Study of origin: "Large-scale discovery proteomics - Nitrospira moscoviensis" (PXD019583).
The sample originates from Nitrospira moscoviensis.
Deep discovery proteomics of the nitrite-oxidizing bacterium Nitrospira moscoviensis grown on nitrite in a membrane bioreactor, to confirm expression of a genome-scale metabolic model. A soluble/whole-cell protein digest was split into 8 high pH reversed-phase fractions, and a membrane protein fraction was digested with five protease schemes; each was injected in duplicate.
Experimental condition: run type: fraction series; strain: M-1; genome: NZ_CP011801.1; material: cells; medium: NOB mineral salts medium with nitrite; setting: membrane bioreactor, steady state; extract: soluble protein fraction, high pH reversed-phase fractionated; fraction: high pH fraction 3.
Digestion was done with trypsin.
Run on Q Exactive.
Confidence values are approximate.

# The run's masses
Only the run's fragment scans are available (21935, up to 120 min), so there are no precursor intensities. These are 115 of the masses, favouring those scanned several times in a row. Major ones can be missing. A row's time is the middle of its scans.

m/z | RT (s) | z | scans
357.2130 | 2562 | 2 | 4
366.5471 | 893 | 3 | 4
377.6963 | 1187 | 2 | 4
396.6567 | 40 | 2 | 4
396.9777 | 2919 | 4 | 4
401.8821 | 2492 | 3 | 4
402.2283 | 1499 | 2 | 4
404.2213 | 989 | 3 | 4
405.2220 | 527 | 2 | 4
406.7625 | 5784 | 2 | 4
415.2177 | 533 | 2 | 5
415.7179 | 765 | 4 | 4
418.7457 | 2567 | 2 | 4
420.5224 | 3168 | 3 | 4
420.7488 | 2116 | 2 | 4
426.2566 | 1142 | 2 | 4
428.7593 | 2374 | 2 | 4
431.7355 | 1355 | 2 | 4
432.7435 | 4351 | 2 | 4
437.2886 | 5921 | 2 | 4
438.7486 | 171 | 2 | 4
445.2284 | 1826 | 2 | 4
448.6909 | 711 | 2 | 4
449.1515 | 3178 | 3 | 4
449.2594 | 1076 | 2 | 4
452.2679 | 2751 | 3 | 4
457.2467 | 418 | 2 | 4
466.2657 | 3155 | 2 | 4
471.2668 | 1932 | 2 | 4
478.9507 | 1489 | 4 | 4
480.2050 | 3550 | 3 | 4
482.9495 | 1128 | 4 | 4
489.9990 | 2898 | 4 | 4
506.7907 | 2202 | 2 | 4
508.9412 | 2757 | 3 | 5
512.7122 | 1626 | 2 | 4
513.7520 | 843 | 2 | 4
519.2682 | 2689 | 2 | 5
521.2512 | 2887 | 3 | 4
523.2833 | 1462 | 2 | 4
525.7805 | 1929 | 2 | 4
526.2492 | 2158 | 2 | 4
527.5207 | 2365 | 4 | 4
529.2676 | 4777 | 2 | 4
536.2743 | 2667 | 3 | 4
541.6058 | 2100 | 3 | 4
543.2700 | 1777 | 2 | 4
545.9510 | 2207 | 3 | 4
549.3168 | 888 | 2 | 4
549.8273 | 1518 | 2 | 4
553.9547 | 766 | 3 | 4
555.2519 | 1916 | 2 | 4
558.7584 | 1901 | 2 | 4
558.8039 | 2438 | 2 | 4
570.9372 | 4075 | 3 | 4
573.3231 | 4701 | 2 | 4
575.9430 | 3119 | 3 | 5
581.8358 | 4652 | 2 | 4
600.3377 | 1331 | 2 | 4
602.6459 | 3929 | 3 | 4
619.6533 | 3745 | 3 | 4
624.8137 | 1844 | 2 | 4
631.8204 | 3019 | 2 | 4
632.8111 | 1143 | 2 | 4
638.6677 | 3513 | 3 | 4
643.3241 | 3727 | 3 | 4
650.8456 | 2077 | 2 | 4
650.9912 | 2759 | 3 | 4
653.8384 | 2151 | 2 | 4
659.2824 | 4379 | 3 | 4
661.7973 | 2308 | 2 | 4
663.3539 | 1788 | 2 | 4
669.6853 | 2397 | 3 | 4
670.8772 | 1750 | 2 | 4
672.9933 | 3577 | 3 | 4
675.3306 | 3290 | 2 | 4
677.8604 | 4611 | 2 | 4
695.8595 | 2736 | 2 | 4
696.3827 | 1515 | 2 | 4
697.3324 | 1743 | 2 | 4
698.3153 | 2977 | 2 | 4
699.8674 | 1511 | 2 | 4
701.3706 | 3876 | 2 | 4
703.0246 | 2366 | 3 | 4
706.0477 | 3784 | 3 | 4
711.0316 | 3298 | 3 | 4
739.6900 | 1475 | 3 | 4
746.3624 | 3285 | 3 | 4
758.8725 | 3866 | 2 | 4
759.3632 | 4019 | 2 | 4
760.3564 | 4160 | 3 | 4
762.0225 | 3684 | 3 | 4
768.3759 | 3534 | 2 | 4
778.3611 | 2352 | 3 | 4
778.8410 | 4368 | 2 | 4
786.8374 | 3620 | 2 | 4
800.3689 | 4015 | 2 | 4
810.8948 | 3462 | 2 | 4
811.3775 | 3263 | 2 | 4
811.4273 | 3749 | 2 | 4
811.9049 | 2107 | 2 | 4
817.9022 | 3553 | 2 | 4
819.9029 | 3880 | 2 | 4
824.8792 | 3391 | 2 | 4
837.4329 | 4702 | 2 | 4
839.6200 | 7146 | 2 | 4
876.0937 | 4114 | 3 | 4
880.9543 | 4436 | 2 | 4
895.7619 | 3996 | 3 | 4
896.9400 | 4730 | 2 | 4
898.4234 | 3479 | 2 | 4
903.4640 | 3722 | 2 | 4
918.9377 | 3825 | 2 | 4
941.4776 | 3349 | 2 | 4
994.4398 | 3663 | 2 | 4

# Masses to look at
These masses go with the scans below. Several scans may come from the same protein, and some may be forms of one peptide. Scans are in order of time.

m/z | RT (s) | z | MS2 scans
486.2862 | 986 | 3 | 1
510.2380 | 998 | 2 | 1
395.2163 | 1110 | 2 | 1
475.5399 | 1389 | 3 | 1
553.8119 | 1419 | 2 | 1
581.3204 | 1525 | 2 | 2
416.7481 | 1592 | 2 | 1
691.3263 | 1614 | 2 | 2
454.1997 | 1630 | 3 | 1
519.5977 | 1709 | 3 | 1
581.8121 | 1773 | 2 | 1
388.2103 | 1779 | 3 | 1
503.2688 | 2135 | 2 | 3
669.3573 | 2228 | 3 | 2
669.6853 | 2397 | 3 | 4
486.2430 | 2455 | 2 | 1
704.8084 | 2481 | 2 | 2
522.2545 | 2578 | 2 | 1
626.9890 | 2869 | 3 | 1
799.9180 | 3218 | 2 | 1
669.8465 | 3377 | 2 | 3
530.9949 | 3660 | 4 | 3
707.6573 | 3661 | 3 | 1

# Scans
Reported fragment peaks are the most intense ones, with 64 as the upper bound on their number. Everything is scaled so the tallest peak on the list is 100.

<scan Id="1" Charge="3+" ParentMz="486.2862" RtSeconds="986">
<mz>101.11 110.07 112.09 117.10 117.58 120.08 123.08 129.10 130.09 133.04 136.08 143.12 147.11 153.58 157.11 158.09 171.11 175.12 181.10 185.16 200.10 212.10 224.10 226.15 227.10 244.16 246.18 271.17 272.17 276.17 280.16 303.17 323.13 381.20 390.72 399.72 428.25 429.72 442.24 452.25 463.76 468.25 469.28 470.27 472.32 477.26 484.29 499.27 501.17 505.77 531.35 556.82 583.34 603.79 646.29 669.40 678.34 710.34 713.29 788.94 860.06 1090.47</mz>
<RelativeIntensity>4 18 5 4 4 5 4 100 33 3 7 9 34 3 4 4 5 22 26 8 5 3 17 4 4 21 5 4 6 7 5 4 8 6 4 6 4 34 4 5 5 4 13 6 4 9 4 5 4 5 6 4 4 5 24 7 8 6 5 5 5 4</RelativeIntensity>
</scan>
Interpretation: VLRDGKEQTIAVK (99%)
Ion assignments: 129.10 -> y1-H2O | 147.11 -> y1 | 130.09 -> y1-NH3 | 185.16 -> a2 | 669.40 -> b6 | 399.72 -> b7²⁺ | 531.35 -> y5 | 112.09 -> imm. R-NH3 | 505.77 -> b9-NH3²⁺ | 246.18 -> y2 | 463.76 -> b8²⁺ | 484.29 -> b4 | 101.11 -> imm. K | 390.72 -> b7-H2O²⁺

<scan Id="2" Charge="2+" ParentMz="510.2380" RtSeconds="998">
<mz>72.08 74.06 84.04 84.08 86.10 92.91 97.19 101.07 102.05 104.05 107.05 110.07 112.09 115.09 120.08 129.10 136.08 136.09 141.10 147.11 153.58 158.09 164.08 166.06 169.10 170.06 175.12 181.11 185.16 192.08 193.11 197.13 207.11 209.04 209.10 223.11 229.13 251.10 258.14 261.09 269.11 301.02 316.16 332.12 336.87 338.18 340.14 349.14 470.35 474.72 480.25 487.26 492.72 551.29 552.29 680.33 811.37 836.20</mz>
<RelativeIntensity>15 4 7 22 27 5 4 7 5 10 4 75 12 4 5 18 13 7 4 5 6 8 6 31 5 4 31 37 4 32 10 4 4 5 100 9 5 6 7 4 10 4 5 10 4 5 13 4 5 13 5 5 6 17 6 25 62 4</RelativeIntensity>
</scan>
Interpretation: AHMEAFSAR (99%)
Ion assignments: 209.10 -> b2 | 110.07 -> imm. H | 811.37 -> y7 | 181.11 -> a2 | 175.12 -> y1 | 680.33 -> y6 | 551.29 -> y5 | 474.72 -> y8²⁺ | 340.14 -> b3 | 112.09 -> imm. R-NH3 | 104.05 -> imm. M | 332.12 -> int MEA | 269.11 -> int HM | 158.09 -> y1-NH3 | 84.04 -> imm. E-H2O | 229.13 -> y2-NH3 | 480.25 -> y4 | 102.05 -> imm. E | 120.08 -> imm. F | 316.16 -> y3-NH3

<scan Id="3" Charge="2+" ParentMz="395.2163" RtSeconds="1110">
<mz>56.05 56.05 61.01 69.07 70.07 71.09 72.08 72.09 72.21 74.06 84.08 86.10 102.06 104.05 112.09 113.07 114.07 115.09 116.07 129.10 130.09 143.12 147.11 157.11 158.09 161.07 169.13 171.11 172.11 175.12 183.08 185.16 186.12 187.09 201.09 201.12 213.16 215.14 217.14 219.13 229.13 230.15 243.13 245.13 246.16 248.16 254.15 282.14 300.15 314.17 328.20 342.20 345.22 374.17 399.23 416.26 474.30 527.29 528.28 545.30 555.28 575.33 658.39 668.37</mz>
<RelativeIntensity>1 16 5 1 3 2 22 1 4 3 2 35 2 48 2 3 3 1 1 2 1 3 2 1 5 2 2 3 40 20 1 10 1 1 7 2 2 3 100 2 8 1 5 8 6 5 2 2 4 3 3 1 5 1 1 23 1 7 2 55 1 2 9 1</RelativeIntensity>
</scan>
Interpretation: MIEAVAR (99%)
Ion assignments: 217.14 -> a2 | 545.30 -> y5 | 104.05 -> imm. M | 86.10 -> imm. L/I | 416.26 -> y4 | 72.08 -> imm. V | 175.12 -> y1 | 658.39 -> y6 | 229.13 -> y2-NH3 | 245.13 -> b2 | 527.29 -> y5-H2O | 201.09 -> int EA | 246.16 -> y2 | 345.22 -> y3 | 243.13 -> int IE | 158.09 -> y1-NH3 | 300.15 -> int EAV | 215.14 -> int IE-CO | 328.20 -> y3-NH3 | 143.12 -> int AV-CO | 171.11 -> int AV | 314.17 -> int IEA | 282.14 -> int EAV-H2O | 112.09 -> imm. R-NH3 | 102.06 -> imm. E | 157.11 -> y1-H2O | 374.17 -> b3 | 183.08 -> int EA-H2O | 399.23 -> y4-NH3

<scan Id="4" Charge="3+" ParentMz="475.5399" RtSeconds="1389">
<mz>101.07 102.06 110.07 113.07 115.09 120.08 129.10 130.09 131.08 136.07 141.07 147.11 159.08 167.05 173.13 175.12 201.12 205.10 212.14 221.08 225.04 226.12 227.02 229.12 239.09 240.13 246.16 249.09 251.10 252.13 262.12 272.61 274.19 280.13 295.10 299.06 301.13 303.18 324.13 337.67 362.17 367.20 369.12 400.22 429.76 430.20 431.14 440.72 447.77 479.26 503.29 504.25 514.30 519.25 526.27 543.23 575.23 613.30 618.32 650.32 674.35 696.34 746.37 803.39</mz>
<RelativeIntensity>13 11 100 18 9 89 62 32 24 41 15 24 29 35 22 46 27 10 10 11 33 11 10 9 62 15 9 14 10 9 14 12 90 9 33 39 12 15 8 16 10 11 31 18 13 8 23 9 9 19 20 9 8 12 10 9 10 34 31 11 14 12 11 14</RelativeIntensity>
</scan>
Interpretation: GTVEDYM[Oxidation]SHDVR (90%)
Ion assignments: 110.07 -> imm. H | 274.19 -> y2 | 175.12 -> y1 | 136.07 -> imm. Y | 613.30 -> y5 | 159.08 -> b2 | 131.08 -> a2 | 240.13 -> b3-H2O | 141.07 -> b2-H2O | 696.34 -> y6-CH4SO | 102.06 -> imm. E | 526.27 -> y4 | 575.23 -> y9-H2O²⁺
Another precursor seems to contribute: FGGAVTDAGR, charge 2, m/z 475.74; its peaks: 205.10 -> b2 | 262.12 -> b3 | 303.18 -> y3 | 519.25 -> y5 | 618.32 -> y6 | 746.37 -> y8 | 803.39 -> y9

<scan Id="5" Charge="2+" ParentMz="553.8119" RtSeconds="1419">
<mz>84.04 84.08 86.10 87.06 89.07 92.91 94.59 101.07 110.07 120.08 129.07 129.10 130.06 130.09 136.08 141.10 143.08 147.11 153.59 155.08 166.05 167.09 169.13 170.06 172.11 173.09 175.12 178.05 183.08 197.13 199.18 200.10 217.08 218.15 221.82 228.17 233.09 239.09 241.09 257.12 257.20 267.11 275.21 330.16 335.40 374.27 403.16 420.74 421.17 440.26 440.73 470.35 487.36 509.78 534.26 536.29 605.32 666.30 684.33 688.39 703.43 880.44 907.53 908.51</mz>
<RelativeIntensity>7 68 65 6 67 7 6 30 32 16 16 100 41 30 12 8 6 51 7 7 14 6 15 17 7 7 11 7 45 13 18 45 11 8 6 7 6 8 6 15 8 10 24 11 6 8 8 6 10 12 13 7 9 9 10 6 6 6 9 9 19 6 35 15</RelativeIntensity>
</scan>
Interpretation: AQGFSEIVKK (99%)
Ion assignments: 129.10 -> y1-H2O | 84.08 -> imm. K-NH3 | 86.10 -> imm. L/I | 147.11 -> y1 | 183.08 -> b2-NH3 | 200.10 -> b2 | 907.53 -> y8 | 101.07 -> imm. Q | 130.09 -> y1-NH3 | 275.21 -> y2 | 703.43 -> y6 | 120.08 -> imm. F | 257.12 -> b3 | 330.16 -> int SEI | 421.17 -> int GFSE | 487.36 -> y4 | 509.78 -> y9-NH3²⁺ | 374.27 -> y3 | 172.11 -> a2 | 84.04 -> imm. E-H2O

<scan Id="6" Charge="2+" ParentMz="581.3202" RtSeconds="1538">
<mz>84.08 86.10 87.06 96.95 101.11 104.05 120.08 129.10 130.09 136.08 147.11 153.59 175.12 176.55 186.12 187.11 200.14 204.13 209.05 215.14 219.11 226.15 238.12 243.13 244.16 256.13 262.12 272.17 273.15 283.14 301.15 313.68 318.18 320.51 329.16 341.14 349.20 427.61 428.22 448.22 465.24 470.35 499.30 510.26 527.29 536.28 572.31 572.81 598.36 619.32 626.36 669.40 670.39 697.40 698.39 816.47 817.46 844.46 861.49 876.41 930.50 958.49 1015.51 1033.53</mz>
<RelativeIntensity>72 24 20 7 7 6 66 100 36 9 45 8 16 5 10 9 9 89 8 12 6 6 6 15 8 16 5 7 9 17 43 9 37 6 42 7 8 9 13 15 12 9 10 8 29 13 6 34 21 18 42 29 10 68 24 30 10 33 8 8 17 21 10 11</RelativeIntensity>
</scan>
Interpretation: RGDVVVAFNGK (99%)
Ion assignments: 129.10 -> y1-H2O | 204.13 -> y2 | 84.08 -> imm. K-NH3 | 697.40 -> b7 | 120.08 -> imm. F | 147.11 -> y1 | 301.15 -> y3-NH3 | 329.16 -> b3 | 626.36 -> b6 | 318.18 -> y3 | 130.09 -> y1-NH3 | 572.81 -> precursor-NH3²⁺ | 844.46 -> b8 | 816.47 -> a8 | 527.29 -> b5 | 669.40 -> a7 | 598.36 -> a6 | 87.06 -> imm. N | 930.50 -> y9-H2O | 448.22 -> y4-NH3 | 428.22 -> b4 | 536.28 -> y5 | 465.24 -> y4 | 499.30 -> a5 | 186.12 -> y2-H2O | 313.68 -> b6²⁺ | 187.11 -> y2-NH3 | 349.20 -> b7²⁺ | 510.26 -> b5-NH3 | 101.11 -> imm. K | 219.11 -> int AF | 572.31 -> precursor-H2O²⁺ | 262.12 -> int FN

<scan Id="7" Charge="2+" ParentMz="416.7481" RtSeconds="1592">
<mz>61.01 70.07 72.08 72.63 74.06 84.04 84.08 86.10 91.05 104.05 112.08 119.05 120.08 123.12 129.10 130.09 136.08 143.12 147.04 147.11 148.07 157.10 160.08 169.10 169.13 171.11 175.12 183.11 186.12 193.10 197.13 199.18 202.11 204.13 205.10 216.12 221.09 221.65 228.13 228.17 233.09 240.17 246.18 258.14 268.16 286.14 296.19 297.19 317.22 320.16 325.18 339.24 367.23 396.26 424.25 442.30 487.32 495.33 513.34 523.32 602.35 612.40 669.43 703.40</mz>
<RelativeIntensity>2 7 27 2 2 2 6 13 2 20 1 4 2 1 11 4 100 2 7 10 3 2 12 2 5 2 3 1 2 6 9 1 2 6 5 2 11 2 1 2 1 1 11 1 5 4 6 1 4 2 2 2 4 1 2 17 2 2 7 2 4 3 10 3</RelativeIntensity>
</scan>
Interpretation: YGVAPVVK (99%)
Ion assignments: 136.08 -> imm. Y | 72.08 -> imm. V | 442.30 -> y4 | 129.10 -> y1-H2O | 246.18 -> y2 | 221.09 -> b2 | 147.11 -> y1 | 669.43 -> y7 | 197.13 -> int PV | 70.07 -> imm. P | 513.34 -> y5 | 84.08 -> imm. K-NH3 | 296.19 -> int PVV | 193.10 -> a2 | 268.16 -> int VAP | 169.13 -> int PV-CO | 130.09 -> y1-NH3 | 367.23 -> int VAPV | 612.40 -> y6 | 169.10 -> int AP | 228.17 -> y2-H2O | 320.16 -> b3 | 157.10 -> int GV | 325.18 -> int GVAP | 143.12 -> int VA-CO | 221.65 -> y4²⁺ | 171.11 -> int VA | 228.13 -> int GVA

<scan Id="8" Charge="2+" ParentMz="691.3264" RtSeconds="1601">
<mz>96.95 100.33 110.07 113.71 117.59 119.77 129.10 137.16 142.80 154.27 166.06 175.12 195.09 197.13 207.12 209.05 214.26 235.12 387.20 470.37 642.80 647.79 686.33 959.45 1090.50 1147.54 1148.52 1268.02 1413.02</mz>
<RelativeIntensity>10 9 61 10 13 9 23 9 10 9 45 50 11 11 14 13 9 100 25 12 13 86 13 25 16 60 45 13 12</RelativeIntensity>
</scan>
Interpretation: PHGMTATGLEPDR (90%)
Ion assignments: 235.12 -> b2 | 110.07 -> imm. H | 1147.54 -> y11 | 175.12 -> y1 | 387.20 -> y3 | 207.12 -> a2 | 642.80 -> y12²⁺ | 195.09 -> int HG

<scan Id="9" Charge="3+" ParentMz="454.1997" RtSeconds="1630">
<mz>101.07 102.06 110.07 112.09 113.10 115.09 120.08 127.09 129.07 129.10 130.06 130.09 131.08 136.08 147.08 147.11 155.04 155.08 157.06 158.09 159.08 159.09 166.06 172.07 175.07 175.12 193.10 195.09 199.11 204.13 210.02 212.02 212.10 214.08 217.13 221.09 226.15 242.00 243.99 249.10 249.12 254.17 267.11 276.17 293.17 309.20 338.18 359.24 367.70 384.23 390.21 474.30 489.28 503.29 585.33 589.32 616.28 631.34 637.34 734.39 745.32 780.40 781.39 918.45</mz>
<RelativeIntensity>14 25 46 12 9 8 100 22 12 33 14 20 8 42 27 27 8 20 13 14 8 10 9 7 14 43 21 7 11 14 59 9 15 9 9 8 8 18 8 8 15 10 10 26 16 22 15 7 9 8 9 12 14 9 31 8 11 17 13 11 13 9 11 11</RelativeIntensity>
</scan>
Interpretation: SSGPTWEGHSMGK (80%)
Ion assignments: 110.07 -> imm. H | 129.10 -> y1-H2O | 147.11 -> y1 | 147.08 -> a2 | 102.06 -> imm. E | 130.09 -> y1-NH3 | 175.07 -> b2 | 204.13 -> y2 | 745.32 -> b7 | 157.06 -> b2-H2O | 616.28 -> b6 | 159.09 -> imm. W | 214.08 -> b3-H2O

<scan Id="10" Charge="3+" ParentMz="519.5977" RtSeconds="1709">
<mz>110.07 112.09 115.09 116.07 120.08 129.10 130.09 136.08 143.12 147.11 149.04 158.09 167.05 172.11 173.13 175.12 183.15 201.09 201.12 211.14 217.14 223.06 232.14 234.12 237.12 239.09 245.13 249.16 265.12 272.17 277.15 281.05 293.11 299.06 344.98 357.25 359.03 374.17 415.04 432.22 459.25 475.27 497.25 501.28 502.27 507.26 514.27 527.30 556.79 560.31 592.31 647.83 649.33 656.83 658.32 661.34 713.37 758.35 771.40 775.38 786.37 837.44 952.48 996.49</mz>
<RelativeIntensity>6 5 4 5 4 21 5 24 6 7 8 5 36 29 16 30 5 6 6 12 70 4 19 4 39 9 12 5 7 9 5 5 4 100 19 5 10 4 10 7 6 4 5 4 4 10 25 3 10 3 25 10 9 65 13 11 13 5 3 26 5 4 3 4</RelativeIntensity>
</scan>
Compared with scan 3, this peptide measures about 767.35 Da heavier. Recurring here: scan 3's b2, b3 and y1.
Interpretation: MIEAVARQPEAEGR (99%)
Ion assignments: 217.14 -> a2 | 656.83 -> y12²⁺ | 175.12 -> y1 | 592.31 -> y11²⁺ | 232.14 -> y2 | 658.32 -> y6 | 713.37 -> y13²⁺ | 245.13 -> b2 | 647.83 -> y12-H2O²⁺ | 556.79 -> y10²⁺ | 507.26 -> y9²⁺ | 432.22 -> y4 | 786.37 -> y7 | 112.09 -> imm. R-NH3 | 158.09 -> y1-NH3 | 374.17 -> b3 | 996.49 -> y9-NH3

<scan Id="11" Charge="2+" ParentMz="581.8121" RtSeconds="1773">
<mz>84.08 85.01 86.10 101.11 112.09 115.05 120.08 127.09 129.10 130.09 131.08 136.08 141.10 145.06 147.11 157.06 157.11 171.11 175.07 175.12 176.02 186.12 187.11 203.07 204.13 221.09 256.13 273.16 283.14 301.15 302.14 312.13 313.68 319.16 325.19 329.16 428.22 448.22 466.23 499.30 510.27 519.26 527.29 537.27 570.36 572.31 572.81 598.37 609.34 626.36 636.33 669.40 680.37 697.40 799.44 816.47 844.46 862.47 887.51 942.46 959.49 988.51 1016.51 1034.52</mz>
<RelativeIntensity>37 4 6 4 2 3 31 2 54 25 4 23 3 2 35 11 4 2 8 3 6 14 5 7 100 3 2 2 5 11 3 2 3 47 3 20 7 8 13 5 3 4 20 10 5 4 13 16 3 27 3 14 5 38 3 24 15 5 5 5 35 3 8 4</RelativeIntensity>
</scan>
Relative to scan 6, this peptide measures about 0.98 Da heavier. Recurring here: that scan's b4, b5, b6, b6²⁺, b7, b8, y1 and y2. Shifted by that mass: scan 6's y3 to 319.16, y4 to 466.23, y5 to 537.27.
Interpretation: RGDVVVAFN[Deamidated]GK (99%)
Ion assignments: 204.13 -> y2 | 129.10 -> y1-H2O | 319.16 -> y3 | 697.40 -> b7 | 84.08 -> imm. K-NH3 | 147.11 -> y1 | 959.49 -> b9 | 120.08 -> imm. F | 626.36 -> b6 | 130.09 -> y1-NH3 | 816.47 -> a8 | 527.29 -> b5 | 329.16 -> b3 | 598.37 -> a6 | 844.46 -> b8 | 669.40 -> a7 | 186.12 -> y2-H2O | 572.81 -> precursor-H2O²⁺ | 466.23 -> y4 | 301.15 -> y3-H2O | 537.27 -> y5 | 1016.51 -> b10 | 448.22 -> y4-H2O | 428.22 -> b4 | 942.46 -> b9-NH3 | 187.11 -> y2-NH3 | 499.30 -> a5 | 680.37 -> b7-NH3 | 101.11 -> imm. K | 988.51 -> y10-H2O | 313.68 -> b6²⁺ | 609.34 -> b6-NH3 | 302.14 -> y3-NH3 | 510.27 -> b5-NH3 | 636.33 -> y6 | 112.09 -> imm. R-NH3 | 312.13 -> b3-NH3 | 171.11 -> int VA

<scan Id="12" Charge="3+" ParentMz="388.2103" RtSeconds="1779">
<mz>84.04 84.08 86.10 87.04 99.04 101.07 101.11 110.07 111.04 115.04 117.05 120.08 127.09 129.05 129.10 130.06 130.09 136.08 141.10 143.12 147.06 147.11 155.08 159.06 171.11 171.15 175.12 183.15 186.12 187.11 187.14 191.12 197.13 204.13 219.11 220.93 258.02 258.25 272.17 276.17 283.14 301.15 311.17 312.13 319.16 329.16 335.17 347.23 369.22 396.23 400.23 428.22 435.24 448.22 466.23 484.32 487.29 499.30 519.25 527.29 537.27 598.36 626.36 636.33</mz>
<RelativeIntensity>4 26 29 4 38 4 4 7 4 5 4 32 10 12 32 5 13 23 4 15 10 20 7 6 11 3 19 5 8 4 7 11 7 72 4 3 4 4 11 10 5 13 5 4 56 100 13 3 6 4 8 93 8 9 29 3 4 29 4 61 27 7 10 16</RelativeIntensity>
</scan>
The same neutral mass as scan 11, at another charge and at about the same time. The peaks in common include scan 11's b5, b6, y1, y2, y3, y4, y5 and y6.
Interpretation: RGDVVVAFN[Deamidated]GK (99%)
Ion assignments: 329.16 -> b3 | 428.22 -> b4 | 204.13 -> y2 | 527.29 -> b5 | 319.16 -> y3 | 120.08 -> imm. F | 129.10 -> y1-H2O | 466.23 -> y4 | 499.30 -> a5 | 537.27 -> y5 | 84.08 -> imm. K-NH3 | 147.11 -> y1 | 636.33 -> y6 | 143.12 -> int VA-CO | 130.09 -> y1-NH3 | 301.15 -> y3-H2O | 191.12 -> int AF-CO | 171.11 -> int VA | 626.36 -> b6 | 448.22 -> y4-H2O | 186.12 -> y2-H2O | 400.23 -> a4 | 598.36 -> a6 | 101.11 -> imm. K | 219.11 -> int AF | 187.11 -> y2-NH3 | 312.13 -> b3-NH3

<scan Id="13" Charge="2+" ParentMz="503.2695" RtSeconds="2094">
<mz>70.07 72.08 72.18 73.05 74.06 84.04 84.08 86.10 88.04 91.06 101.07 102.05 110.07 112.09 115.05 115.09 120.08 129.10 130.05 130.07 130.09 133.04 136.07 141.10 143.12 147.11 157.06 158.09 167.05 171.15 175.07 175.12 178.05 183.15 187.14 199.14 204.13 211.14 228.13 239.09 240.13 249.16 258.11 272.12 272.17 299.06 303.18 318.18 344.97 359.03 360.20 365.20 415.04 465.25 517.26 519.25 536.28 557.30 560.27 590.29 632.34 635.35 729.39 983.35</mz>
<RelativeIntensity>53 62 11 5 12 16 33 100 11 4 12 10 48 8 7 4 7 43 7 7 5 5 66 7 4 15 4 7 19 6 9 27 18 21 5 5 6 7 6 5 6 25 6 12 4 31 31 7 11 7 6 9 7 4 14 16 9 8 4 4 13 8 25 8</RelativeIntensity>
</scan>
Against scan 6, the neutral mass is about 156.10 Da lighter. The peaks in common include that scan's y1, y2, y3, y4 and y5. Moved by the same mass: that scan's b4 to 272.12 (b3 here).
Interpretation: GDVVVAFNGK (98%)
Ion assignments: 72.08 -> imm. V | 129.10 -> y1-H2O | 84.08 -> imm. K-NH3 | 519.25 -> y5-NH3 | 147.11 -> y1 | 272.12 -> b3 | 88.04 -> imm. D | 536.28 -> y5 | 635.35 -> y6 | 120.08 -> imm. F | 318.18 -> y3 | 204.13 -> y2 | 130.09 -> y1-NH3 | 465.25 -> y4

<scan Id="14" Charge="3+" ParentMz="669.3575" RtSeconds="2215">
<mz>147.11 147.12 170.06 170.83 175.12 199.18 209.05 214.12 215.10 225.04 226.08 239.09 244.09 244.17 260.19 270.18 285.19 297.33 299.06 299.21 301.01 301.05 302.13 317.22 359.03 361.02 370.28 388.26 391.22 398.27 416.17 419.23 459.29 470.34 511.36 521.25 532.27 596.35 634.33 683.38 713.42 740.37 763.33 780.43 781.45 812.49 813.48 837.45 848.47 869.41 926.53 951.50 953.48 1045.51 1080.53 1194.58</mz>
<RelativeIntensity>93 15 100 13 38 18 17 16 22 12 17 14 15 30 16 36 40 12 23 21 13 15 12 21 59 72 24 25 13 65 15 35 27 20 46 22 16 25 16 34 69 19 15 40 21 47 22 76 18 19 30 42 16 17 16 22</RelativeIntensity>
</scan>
Interpretation: KGVLISDVNENGPSHAAGIK (99%)
Ion assignments: 147.11 -> y1 | 837.45 -> y9 | 713.42 -> b7 | 398.27 -> b4 | 812.49 -> b8 | 511.36 -> b5 | 951.50 -> y10 | 780.43 -> y8 | 285.19 -> b3 | 270.18 -> int GVL | 419.23 -> y9²⁺ | 683.38 -> y7 | 926.53 -> b9 | 459.29 -> y5 | 596.35 -> y6 | 388.26 -> y4 | 370.28 -> a4 | 1194.58 -> y12 | 521.25 -> int PSHAAG | 215.10 -> int DV | 317.22 -> y3 | 299.21 -> y3-H2O | 532.27 -> y11-NH3²⁺ | 1080.53 -> y11 | 214.12 -> int VN | 260.19 -> y2 | 416.17 -> int SDVN | 302.13 -> int SDV

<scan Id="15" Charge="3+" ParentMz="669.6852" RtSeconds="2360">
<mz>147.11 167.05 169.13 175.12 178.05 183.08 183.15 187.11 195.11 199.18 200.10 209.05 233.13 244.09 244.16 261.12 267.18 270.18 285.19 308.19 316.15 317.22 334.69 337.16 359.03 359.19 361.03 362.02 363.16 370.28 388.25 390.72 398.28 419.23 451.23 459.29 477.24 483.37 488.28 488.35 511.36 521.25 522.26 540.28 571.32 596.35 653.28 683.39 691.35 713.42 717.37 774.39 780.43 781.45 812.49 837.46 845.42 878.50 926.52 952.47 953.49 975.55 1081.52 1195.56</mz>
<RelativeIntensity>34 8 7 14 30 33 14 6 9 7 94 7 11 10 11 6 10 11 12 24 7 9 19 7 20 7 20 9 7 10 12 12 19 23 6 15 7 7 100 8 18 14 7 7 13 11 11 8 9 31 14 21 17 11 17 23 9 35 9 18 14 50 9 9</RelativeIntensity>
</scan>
Relative to scan 14, this peptide measures about 0.98 Da heavier. Recurring here: that scan's y3, y4, y5, y6, y7, y8, y9 and y9²⁺. Shifted by that mass: that scan's y10 to 952.47, y11 to 1081.52, y12 to 1195.56.
Interpretation: KGVLISDVNEN[Deamidated]GPSHAAGIK (99%)
Ion assignments: 200.10 -> int AAG | 147.11 -> y1 | 713.42 -> b7 | 837.46 -> y9 | 419.23 -> y9²⁺ | 398.28 -> b4 | 511.36 -> b5 | 952.47 -> y10 | 812.49 -> b8 | 780.43 -> y8 | 459.29 -> y5 | 390.72 -> y8²⁺ | 285.19 -> b3 | 388.25 -> y4 | 270.18 -> int GVL | 596.35 -> y6 | 370.28 -> a4 | 267.18 -> b3-H2O | 317.22 -> y3 | 1195.56 -> y12 | 1081.52 -> y11 | 926.52 -> b9 | 683.39 -> y7 | 337.16 -> int HAAG | 316.15 -> int ISD | 483.37 -> a5

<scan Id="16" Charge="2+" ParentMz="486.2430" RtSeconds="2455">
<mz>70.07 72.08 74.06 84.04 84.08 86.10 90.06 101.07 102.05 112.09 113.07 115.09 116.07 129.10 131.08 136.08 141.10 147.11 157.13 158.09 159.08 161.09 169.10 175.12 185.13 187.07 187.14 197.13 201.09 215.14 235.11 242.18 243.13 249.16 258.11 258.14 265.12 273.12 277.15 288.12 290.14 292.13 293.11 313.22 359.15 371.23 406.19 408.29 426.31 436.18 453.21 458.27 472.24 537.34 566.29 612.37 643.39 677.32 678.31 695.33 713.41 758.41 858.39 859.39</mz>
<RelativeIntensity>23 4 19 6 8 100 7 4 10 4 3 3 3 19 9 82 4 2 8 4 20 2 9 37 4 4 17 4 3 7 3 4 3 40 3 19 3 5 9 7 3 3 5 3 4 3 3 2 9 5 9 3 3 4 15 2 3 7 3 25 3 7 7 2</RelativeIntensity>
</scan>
Interpretation: LYEIYDR (99%)
Ion assignments: 86.10 -> imm. L/I | 136.08 -> imm. Y | 249.16 -> a2 | 175.12 -> y1 | 695.33 -> y5 | 566.29 -> y4 | 102.05 -> imm. E | 277.15 -> b2 | 453.21 -> y3 | 215.14 -> int EI-CO | 858.39 -> y6 | 677.32 -> y5-H2O | 84.04 -> imm. E-H2O | 436.18 -> y3-NH3 | 273.12 -> y2-NH3 | 293.11 -> int YE | 158.09 -> y1-NH3 | 112.09 -> imm. R-NH3 | 243.13 -> int EI | 265.12 -> int YE-CO | 406.19 -> b3 | 290.14 -> y2

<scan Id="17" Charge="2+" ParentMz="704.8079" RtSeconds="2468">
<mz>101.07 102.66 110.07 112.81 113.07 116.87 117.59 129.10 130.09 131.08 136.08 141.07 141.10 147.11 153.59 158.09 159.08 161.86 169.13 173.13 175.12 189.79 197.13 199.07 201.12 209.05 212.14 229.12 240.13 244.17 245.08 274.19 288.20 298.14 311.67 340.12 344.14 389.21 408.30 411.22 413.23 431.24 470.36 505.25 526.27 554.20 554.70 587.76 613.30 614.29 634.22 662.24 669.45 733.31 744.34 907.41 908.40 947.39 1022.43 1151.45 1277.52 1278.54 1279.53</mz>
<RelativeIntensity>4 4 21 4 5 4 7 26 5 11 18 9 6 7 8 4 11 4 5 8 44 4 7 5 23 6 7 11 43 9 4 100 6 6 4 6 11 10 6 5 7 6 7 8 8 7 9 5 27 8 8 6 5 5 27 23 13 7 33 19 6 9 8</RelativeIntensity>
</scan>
Relative to scan 4, the neutral mass is about 16.00 Da lighter. The peaks in common include that scan's b2, y1, y2, y4 and y5.
Interpretation: GTVEDYMSHDVR (99%)
Ion assignments: 274.19 -> y2 | 175.12 -> y1 | 240.13 -> b3-H2O | 1022.43 -> y8 | 744.34 -> y6 | 613.30 -> y5 | 907.41 -> y7 | 201.12 -> int TV | 110.07 -> imm. H | 136.08 -> imm. Y | 131.08 -> a2 | 159.08 -> b2 | 344.14 -> int VED | 229.12 -> int VE | 389.21 -> y3 | 141.07 -> b2-H2O | 526.27 -> y4 | 173.13 -> int TV-CO | 340.12 -> int SHD | 158.09 -> y1-NH3 | 245.08 -> int ED

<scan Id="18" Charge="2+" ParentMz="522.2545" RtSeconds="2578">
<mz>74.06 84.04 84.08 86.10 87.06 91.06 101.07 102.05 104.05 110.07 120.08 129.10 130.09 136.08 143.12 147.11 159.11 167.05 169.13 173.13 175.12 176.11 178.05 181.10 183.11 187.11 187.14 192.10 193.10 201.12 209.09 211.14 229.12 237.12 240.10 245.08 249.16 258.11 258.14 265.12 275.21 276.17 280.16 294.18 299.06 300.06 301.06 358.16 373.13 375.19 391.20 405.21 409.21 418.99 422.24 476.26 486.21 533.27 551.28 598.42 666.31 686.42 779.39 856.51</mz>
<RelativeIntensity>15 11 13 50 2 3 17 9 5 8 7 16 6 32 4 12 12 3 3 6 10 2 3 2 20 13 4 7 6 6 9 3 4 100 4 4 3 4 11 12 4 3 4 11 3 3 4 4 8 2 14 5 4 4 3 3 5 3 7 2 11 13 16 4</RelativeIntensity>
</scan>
Interpretation: TYLDEQFK (99%)
Ion assignments: 237.12 -> a2 | 86.10 -> imm. L/I | 136.08 -> imm. Y | 101.07 -> imm. Q | 779.39 -> y6 | 129.10 -> y1-H2O | 74.06 -> a1 | 84.08 -> imm. K-NH3 | 265.12 -> b2 | 147.11 -> y1 | 294.18 -> y2 | 84.04 -> imm. E-H2O | 666.31 -> y5 | 102.05 -> imm. E | 373.13 -> int DEQ | 120.08 -> imm. F | 551.28 -> y4 | 130.09 -> y1-NH3 | 201.12 -> int LD-CO | 405.21 -> y3-NH3 | 245.08 -> int DE | 258.11 -> int EQ | 358.16 -> int LDE | 240.10 -> int EQ-H2O | 229.12 -> int LD | 533.27 -> y4-H2O | 422.24 -> y3 | 276.17 -> y2-H2O

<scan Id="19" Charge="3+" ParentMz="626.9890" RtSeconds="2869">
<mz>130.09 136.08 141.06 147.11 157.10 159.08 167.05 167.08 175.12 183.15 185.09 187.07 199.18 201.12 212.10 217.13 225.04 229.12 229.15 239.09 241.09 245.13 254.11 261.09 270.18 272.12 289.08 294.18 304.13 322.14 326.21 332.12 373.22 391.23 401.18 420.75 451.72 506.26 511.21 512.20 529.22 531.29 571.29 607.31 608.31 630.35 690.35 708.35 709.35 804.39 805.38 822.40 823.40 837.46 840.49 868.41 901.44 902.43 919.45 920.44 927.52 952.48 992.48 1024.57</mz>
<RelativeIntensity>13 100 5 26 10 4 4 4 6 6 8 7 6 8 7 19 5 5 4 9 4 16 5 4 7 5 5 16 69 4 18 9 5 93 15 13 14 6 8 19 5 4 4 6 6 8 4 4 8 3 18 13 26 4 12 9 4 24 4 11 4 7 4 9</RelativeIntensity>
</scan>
Against scan 15, the neutral mass is about 128.09 Da lighter. Shared peaks include scan 15's y1, y9 and y10. Moved by the same mass: scan 15's b3 to 157.10 (b2 here), b4 to 270.18 (b3 here).
Interpretation: GVLISDVNEN[Deamidated]GPSHAAGIK (65%)
Ion assignments: 147.11 -> y1 | 130.09 -> y1-NH3 | 157.10 -> b2 | 270.18 -> b3 | 952.48 -> y10 | 837.46 -> y9

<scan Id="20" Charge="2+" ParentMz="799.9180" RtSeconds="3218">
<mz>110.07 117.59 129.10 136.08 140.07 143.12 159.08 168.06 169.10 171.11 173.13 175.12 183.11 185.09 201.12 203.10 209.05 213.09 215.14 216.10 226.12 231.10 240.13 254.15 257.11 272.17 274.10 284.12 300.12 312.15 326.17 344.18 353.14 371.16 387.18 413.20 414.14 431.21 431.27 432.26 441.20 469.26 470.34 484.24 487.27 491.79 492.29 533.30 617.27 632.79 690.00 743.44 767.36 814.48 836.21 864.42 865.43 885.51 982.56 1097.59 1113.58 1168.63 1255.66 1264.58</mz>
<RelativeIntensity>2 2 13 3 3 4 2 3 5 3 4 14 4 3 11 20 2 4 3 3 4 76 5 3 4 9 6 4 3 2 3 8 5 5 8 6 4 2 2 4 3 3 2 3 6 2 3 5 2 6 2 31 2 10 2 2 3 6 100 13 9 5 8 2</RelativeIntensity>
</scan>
Interpretation: TEISADPAAPLTGTVR (99%)
Ion assignments: 982.56 -> y10 | 231.10 -> b2 | 743.44 -> y7 | 203.10 -> a2 | 175.12 -> y1 | 1097.59 -> y11 | 201.12 -> int IS | 814.48 -> y8 | 387.18 -> int ISAD | 344.18 -> b3 | 1255.66 -> y13 | 413.20 -> b4-H2O | 274.10 -> int SAD | 885.51 -> y9 | 169.10 -> int PA | 240.13 -> int PAA | 1168.63 -> y12 | 533.30 -> y5 | 371.16 -> int SADP | 213.09 -> b2-H2O | 432.26 -> y4 | 284.12 -> int ADP | 183.11 -> int IS-H2O | 173.13 -> int IS-CO | 484.24 -> b5-H2O | 326.17 -> b3-H2O | 215.14 -> int LT | 431.21 -> b4 | 491.79 -> y10²⁺ | 159.08 -> int SA | 617.27 -> b6

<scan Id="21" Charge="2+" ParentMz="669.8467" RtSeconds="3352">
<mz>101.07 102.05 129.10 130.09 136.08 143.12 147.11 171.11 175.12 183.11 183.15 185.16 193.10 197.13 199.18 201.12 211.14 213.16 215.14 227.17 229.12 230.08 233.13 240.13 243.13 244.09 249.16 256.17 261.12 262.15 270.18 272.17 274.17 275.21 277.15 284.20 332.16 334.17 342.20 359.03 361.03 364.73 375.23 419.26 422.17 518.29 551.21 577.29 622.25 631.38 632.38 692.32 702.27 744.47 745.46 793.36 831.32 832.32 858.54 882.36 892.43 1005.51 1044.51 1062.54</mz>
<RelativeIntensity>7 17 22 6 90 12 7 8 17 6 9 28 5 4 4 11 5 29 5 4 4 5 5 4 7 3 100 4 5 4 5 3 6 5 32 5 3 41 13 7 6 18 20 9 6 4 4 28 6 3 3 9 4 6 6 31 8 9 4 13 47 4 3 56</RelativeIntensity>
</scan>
Interpretation: YIGIVTDSDLSR (99%)
Ion assignments: 249.16 -> a2 | 136.08 -> imm. Y | 1062.54 -> y10 | 892.43 -> y8 | 334.17 -> b3 | 277.15 -> b2 | 793.36 -> y7 | 213.16 -> int IV | 185.16 -> int IV-CO | 577.29 -> y5 | 375.23 -> y3 | 175.12 -> y1 | 143.12 -> int IG-CO | 201.12 -> int VT | 692.32 -> y6 | 171.11 -> int IG | 183.11 -> int VT-H2O | 270.18 -> int GIV | 284.20 -> int IGI | 1005.51 -> y9 | 229.12 -> int DL | 262.15 -> y2

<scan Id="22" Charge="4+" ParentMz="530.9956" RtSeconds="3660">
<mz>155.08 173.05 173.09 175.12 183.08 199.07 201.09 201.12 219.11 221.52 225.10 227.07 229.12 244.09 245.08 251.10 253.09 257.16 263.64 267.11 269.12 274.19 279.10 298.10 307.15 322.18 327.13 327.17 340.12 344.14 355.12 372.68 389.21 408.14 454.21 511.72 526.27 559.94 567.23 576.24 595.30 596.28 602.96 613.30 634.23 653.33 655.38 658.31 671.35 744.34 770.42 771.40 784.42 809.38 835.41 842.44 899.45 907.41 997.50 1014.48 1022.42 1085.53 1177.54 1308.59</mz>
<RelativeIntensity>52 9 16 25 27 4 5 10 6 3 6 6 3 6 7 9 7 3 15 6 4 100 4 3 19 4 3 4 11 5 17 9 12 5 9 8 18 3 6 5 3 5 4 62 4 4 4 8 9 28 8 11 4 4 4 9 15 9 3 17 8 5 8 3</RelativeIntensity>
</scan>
Compared with scan 17, the neutral mass is about 712.35 Da heavier. The peaks in common include that scan's y1, y2, y3, y4, y5, y6, y7 and y8.
Interpretation: EAN[Deamidated]GALRGTVEDYMSHDVR (90%)
Ion assignments: 274.19 -> y2 | 613.30 -> y5 | 744.34 -> y6 | 183.08 -> b2-H2O | 175.12 -> y1 | 307.15 -> y5²⁺ | 526.27 -> y4 | 355.12 -> b4-H2O | 173.09 -> a2 | 263.64 -> y4²⁺ | 389.21 -> y3 | 340.12 -> int SHD | 201.12 -> int TV | 173.05 -> int N[Deamidated]G | 454.21 -> y7²⁺ | 251.10 -> int DY-CO | 372.68 -> y6²⁺ | 907.41 -> y7 | 511.72 -> y8²⁺ | 1022.42 -> y8 | 245.08 -> int ED | 253.09 -> int HD | 225.10 -> int SH | 227.07 -> int ED-H2O | 244.09 -> int AN[Deamidated]G | 567.23 -> y9-H2O²⁺ | 576.24 -> y9²⁺ | 596.28 -> y5-NH3 | 201.09 -> b2 | 408.14 -> int EDY | 344.14 -> int VED | 279.10 -> int DY | 257.16 -> y2-NH3 | 559.94 -> y14³⁺ | 595.30 -> y5-H2O | 229.12 -> int VE | 298.10 -> b3-H2O

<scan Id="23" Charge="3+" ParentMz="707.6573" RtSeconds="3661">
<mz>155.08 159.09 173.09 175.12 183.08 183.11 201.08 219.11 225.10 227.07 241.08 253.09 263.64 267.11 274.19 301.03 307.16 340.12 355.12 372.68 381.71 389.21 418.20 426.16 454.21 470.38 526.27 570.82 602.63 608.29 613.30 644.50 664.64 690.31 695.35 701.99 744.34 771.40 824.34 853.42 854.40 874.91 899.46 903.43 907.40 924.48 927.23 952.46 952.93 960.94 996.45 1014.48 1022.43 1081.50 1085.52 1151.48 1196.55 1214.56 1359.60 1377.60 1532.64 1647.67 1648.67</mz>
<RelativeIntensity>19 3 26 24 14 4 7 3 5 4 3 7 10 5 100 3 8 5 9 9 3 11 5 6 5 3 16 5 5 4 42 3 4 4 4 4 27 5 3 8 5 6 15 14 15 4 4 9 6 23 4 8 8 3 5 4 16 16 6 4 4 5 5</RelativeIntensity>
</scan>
The same neutral mass as scan 22, at another charge and at about the same time. The peaks in common include that scan's y4²⁺, y5, y5²⁺, y6, y6²⁺, y7, y7²⁺ and y8.
Interpretation: EAN[Deamidated]GALRGTVEDYMSHDVR (99%)
Ion assignments: 274.19 -> y2 | 613.30 -> y5 | 744.34 -> y6 | 173.09 -> a2 | 175.12 -> y1 | 960.94 -> y17²⁺ | 1196.55 -> b12-H2O | 1214.56 -> b12 | 526.27 -> y4 | 907.40 -> y7 | 903.43 -> y16²⁺ | 183.08 -> b2-H2O | 389.21 -> y3 | 263.64 -> y4²⁺ | 355.12 -> b4-H2O | 372.68 -> y6²⁺ | 853.42 -> b9-H2O | 1022.43 -> y8 | 307.16 -> y5²⁺ | 253.09 -> int HD | 201.08 -> b2 | 1359.60 -> b13-H2O | 426.16 -> b5-H2O | 874.91 -> y15²⁺ | 854.40 -> b9-NH3 | 340.12 -> int SHD | 454.21 -> y7²⁺ | 225.10 -> int SH | 1151.48 -> y9 | 695.35 -> b7-H2O | 996.45 -> y18²⁺ | 664.64 -> y18³⁺

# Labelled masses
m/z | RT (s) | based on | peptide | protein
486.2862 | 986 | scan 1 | VLRDGKEQTIAVK | htrA
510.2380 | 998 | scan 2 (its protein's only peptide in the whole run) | AHMEAFSAR | Putative Cytochrome c-type protein (A0A0K2GGJ9) (rests on one peptide)
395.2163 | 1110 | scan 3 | MIEAVAR | atpE
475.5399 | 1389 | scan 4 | GTVEDYM[Oxidation]SHDVR | CBS domain-containing protein (A0A0K2G9R5)
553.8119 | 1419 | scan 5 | AQGFSEIVKK | htrA
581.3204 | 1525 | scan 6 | RGDVVVAFNGK | htrA
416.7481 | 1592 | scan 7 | YGVAPVVK | Putative Proteasome, alpha subunit (A0A0K2G8P9)
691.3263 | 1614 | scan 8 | PHGMTATGLEPDR | CBS domain-containing protein (A0A0K2G9R5)
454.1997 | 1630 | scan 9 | SSGPTWEGHSMGK (uncertain) | CBS domain-containing protein (A0A0K2G9R5), if the peptide is right
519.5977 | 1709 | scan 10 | MIEAVARQPEAEGR | atpE
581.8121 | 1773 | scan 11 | RGDVVVAFN[Deamidated]GK | htrA
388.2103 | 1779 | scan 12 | RGDVVVAFN[Deamidated]GK | htrA
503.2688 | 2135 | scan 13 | GDVVVAFNGK | htrA
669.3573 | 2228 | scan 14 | KGVLISDVNENGPSHAAGIK | htrA
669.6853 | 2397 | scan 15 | KGVLISDVNEN[Deamidated]GPSHAAGIK | htrA
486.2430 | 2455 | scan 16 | LYEIYDR | Putative Proteasome, alpha subunit (A0A0K2G8P9)
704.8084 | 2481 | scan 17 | GTVEDYMSHDVR | CBS domain-containing protein (A0A0K2G9R5)
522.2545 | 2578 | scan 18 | TYLDEQFK | Putative Proteasome, alpha subunit (A0A0K2G8P9)
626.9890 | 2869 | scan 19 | GVLISDVNEN[Deamidated]GPSHAAGIK (uncertain) | htrA, if the peptide is right
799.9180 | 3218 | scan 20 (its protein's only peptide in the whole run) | TEISADPAAPLTGTVR | Putative site-specific recombinase transmembrane protein (A0A0K2G9Y1) (rests on one peptide)
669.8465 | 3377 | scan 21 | YIGIVTDSDLSR | CBS domain-containing protein (A0A0K2G9R5)
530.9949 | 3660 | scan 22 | EAN[Deamidated]GALRGTVEDYMSHDVR | CBS domain-containing protein (A0A0K2G9R5)
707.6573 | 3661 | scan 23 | EAN[Deamidated]GALRGTVEDYMSHDVR | CBS domain-containing protein (A0A0K2G9R5)

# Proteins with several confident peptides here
- Scans 1, 5, 6, 11, 12, 13, 14 and 15: 5 peptides of Putative periplasmic serine endoprotease DegP-like (htrA, A0A0K2GGK4). These scans cover residues 42-51, 313-343 and 368-380 of its 504 residues. Scan 19 may belong here too.
- Scans 3 and 10: 2 peptides of ATP synthase subunit c (atpE, A0A0K2GHY7). These scans cover residues 22-35 of its 66 residues.
- Scans 4, 8, 17, 21, 22 and 23: 4 peptides of CBS domain-containing protein (NITMOv2_1283, A0A0K2G9R5). These scans cover residues 2-14, 152-170 and 201-212 of its 283 residues. Scan 9 may belong here too.
- Scans 7, 16 and 18: 3 peptides of Putative Proteasome, alpha subunit (NITMOv2_0804, A0A0K2G8P9). These scans cover residues 17-24, 50-56 and 99-106 of its 272 residues.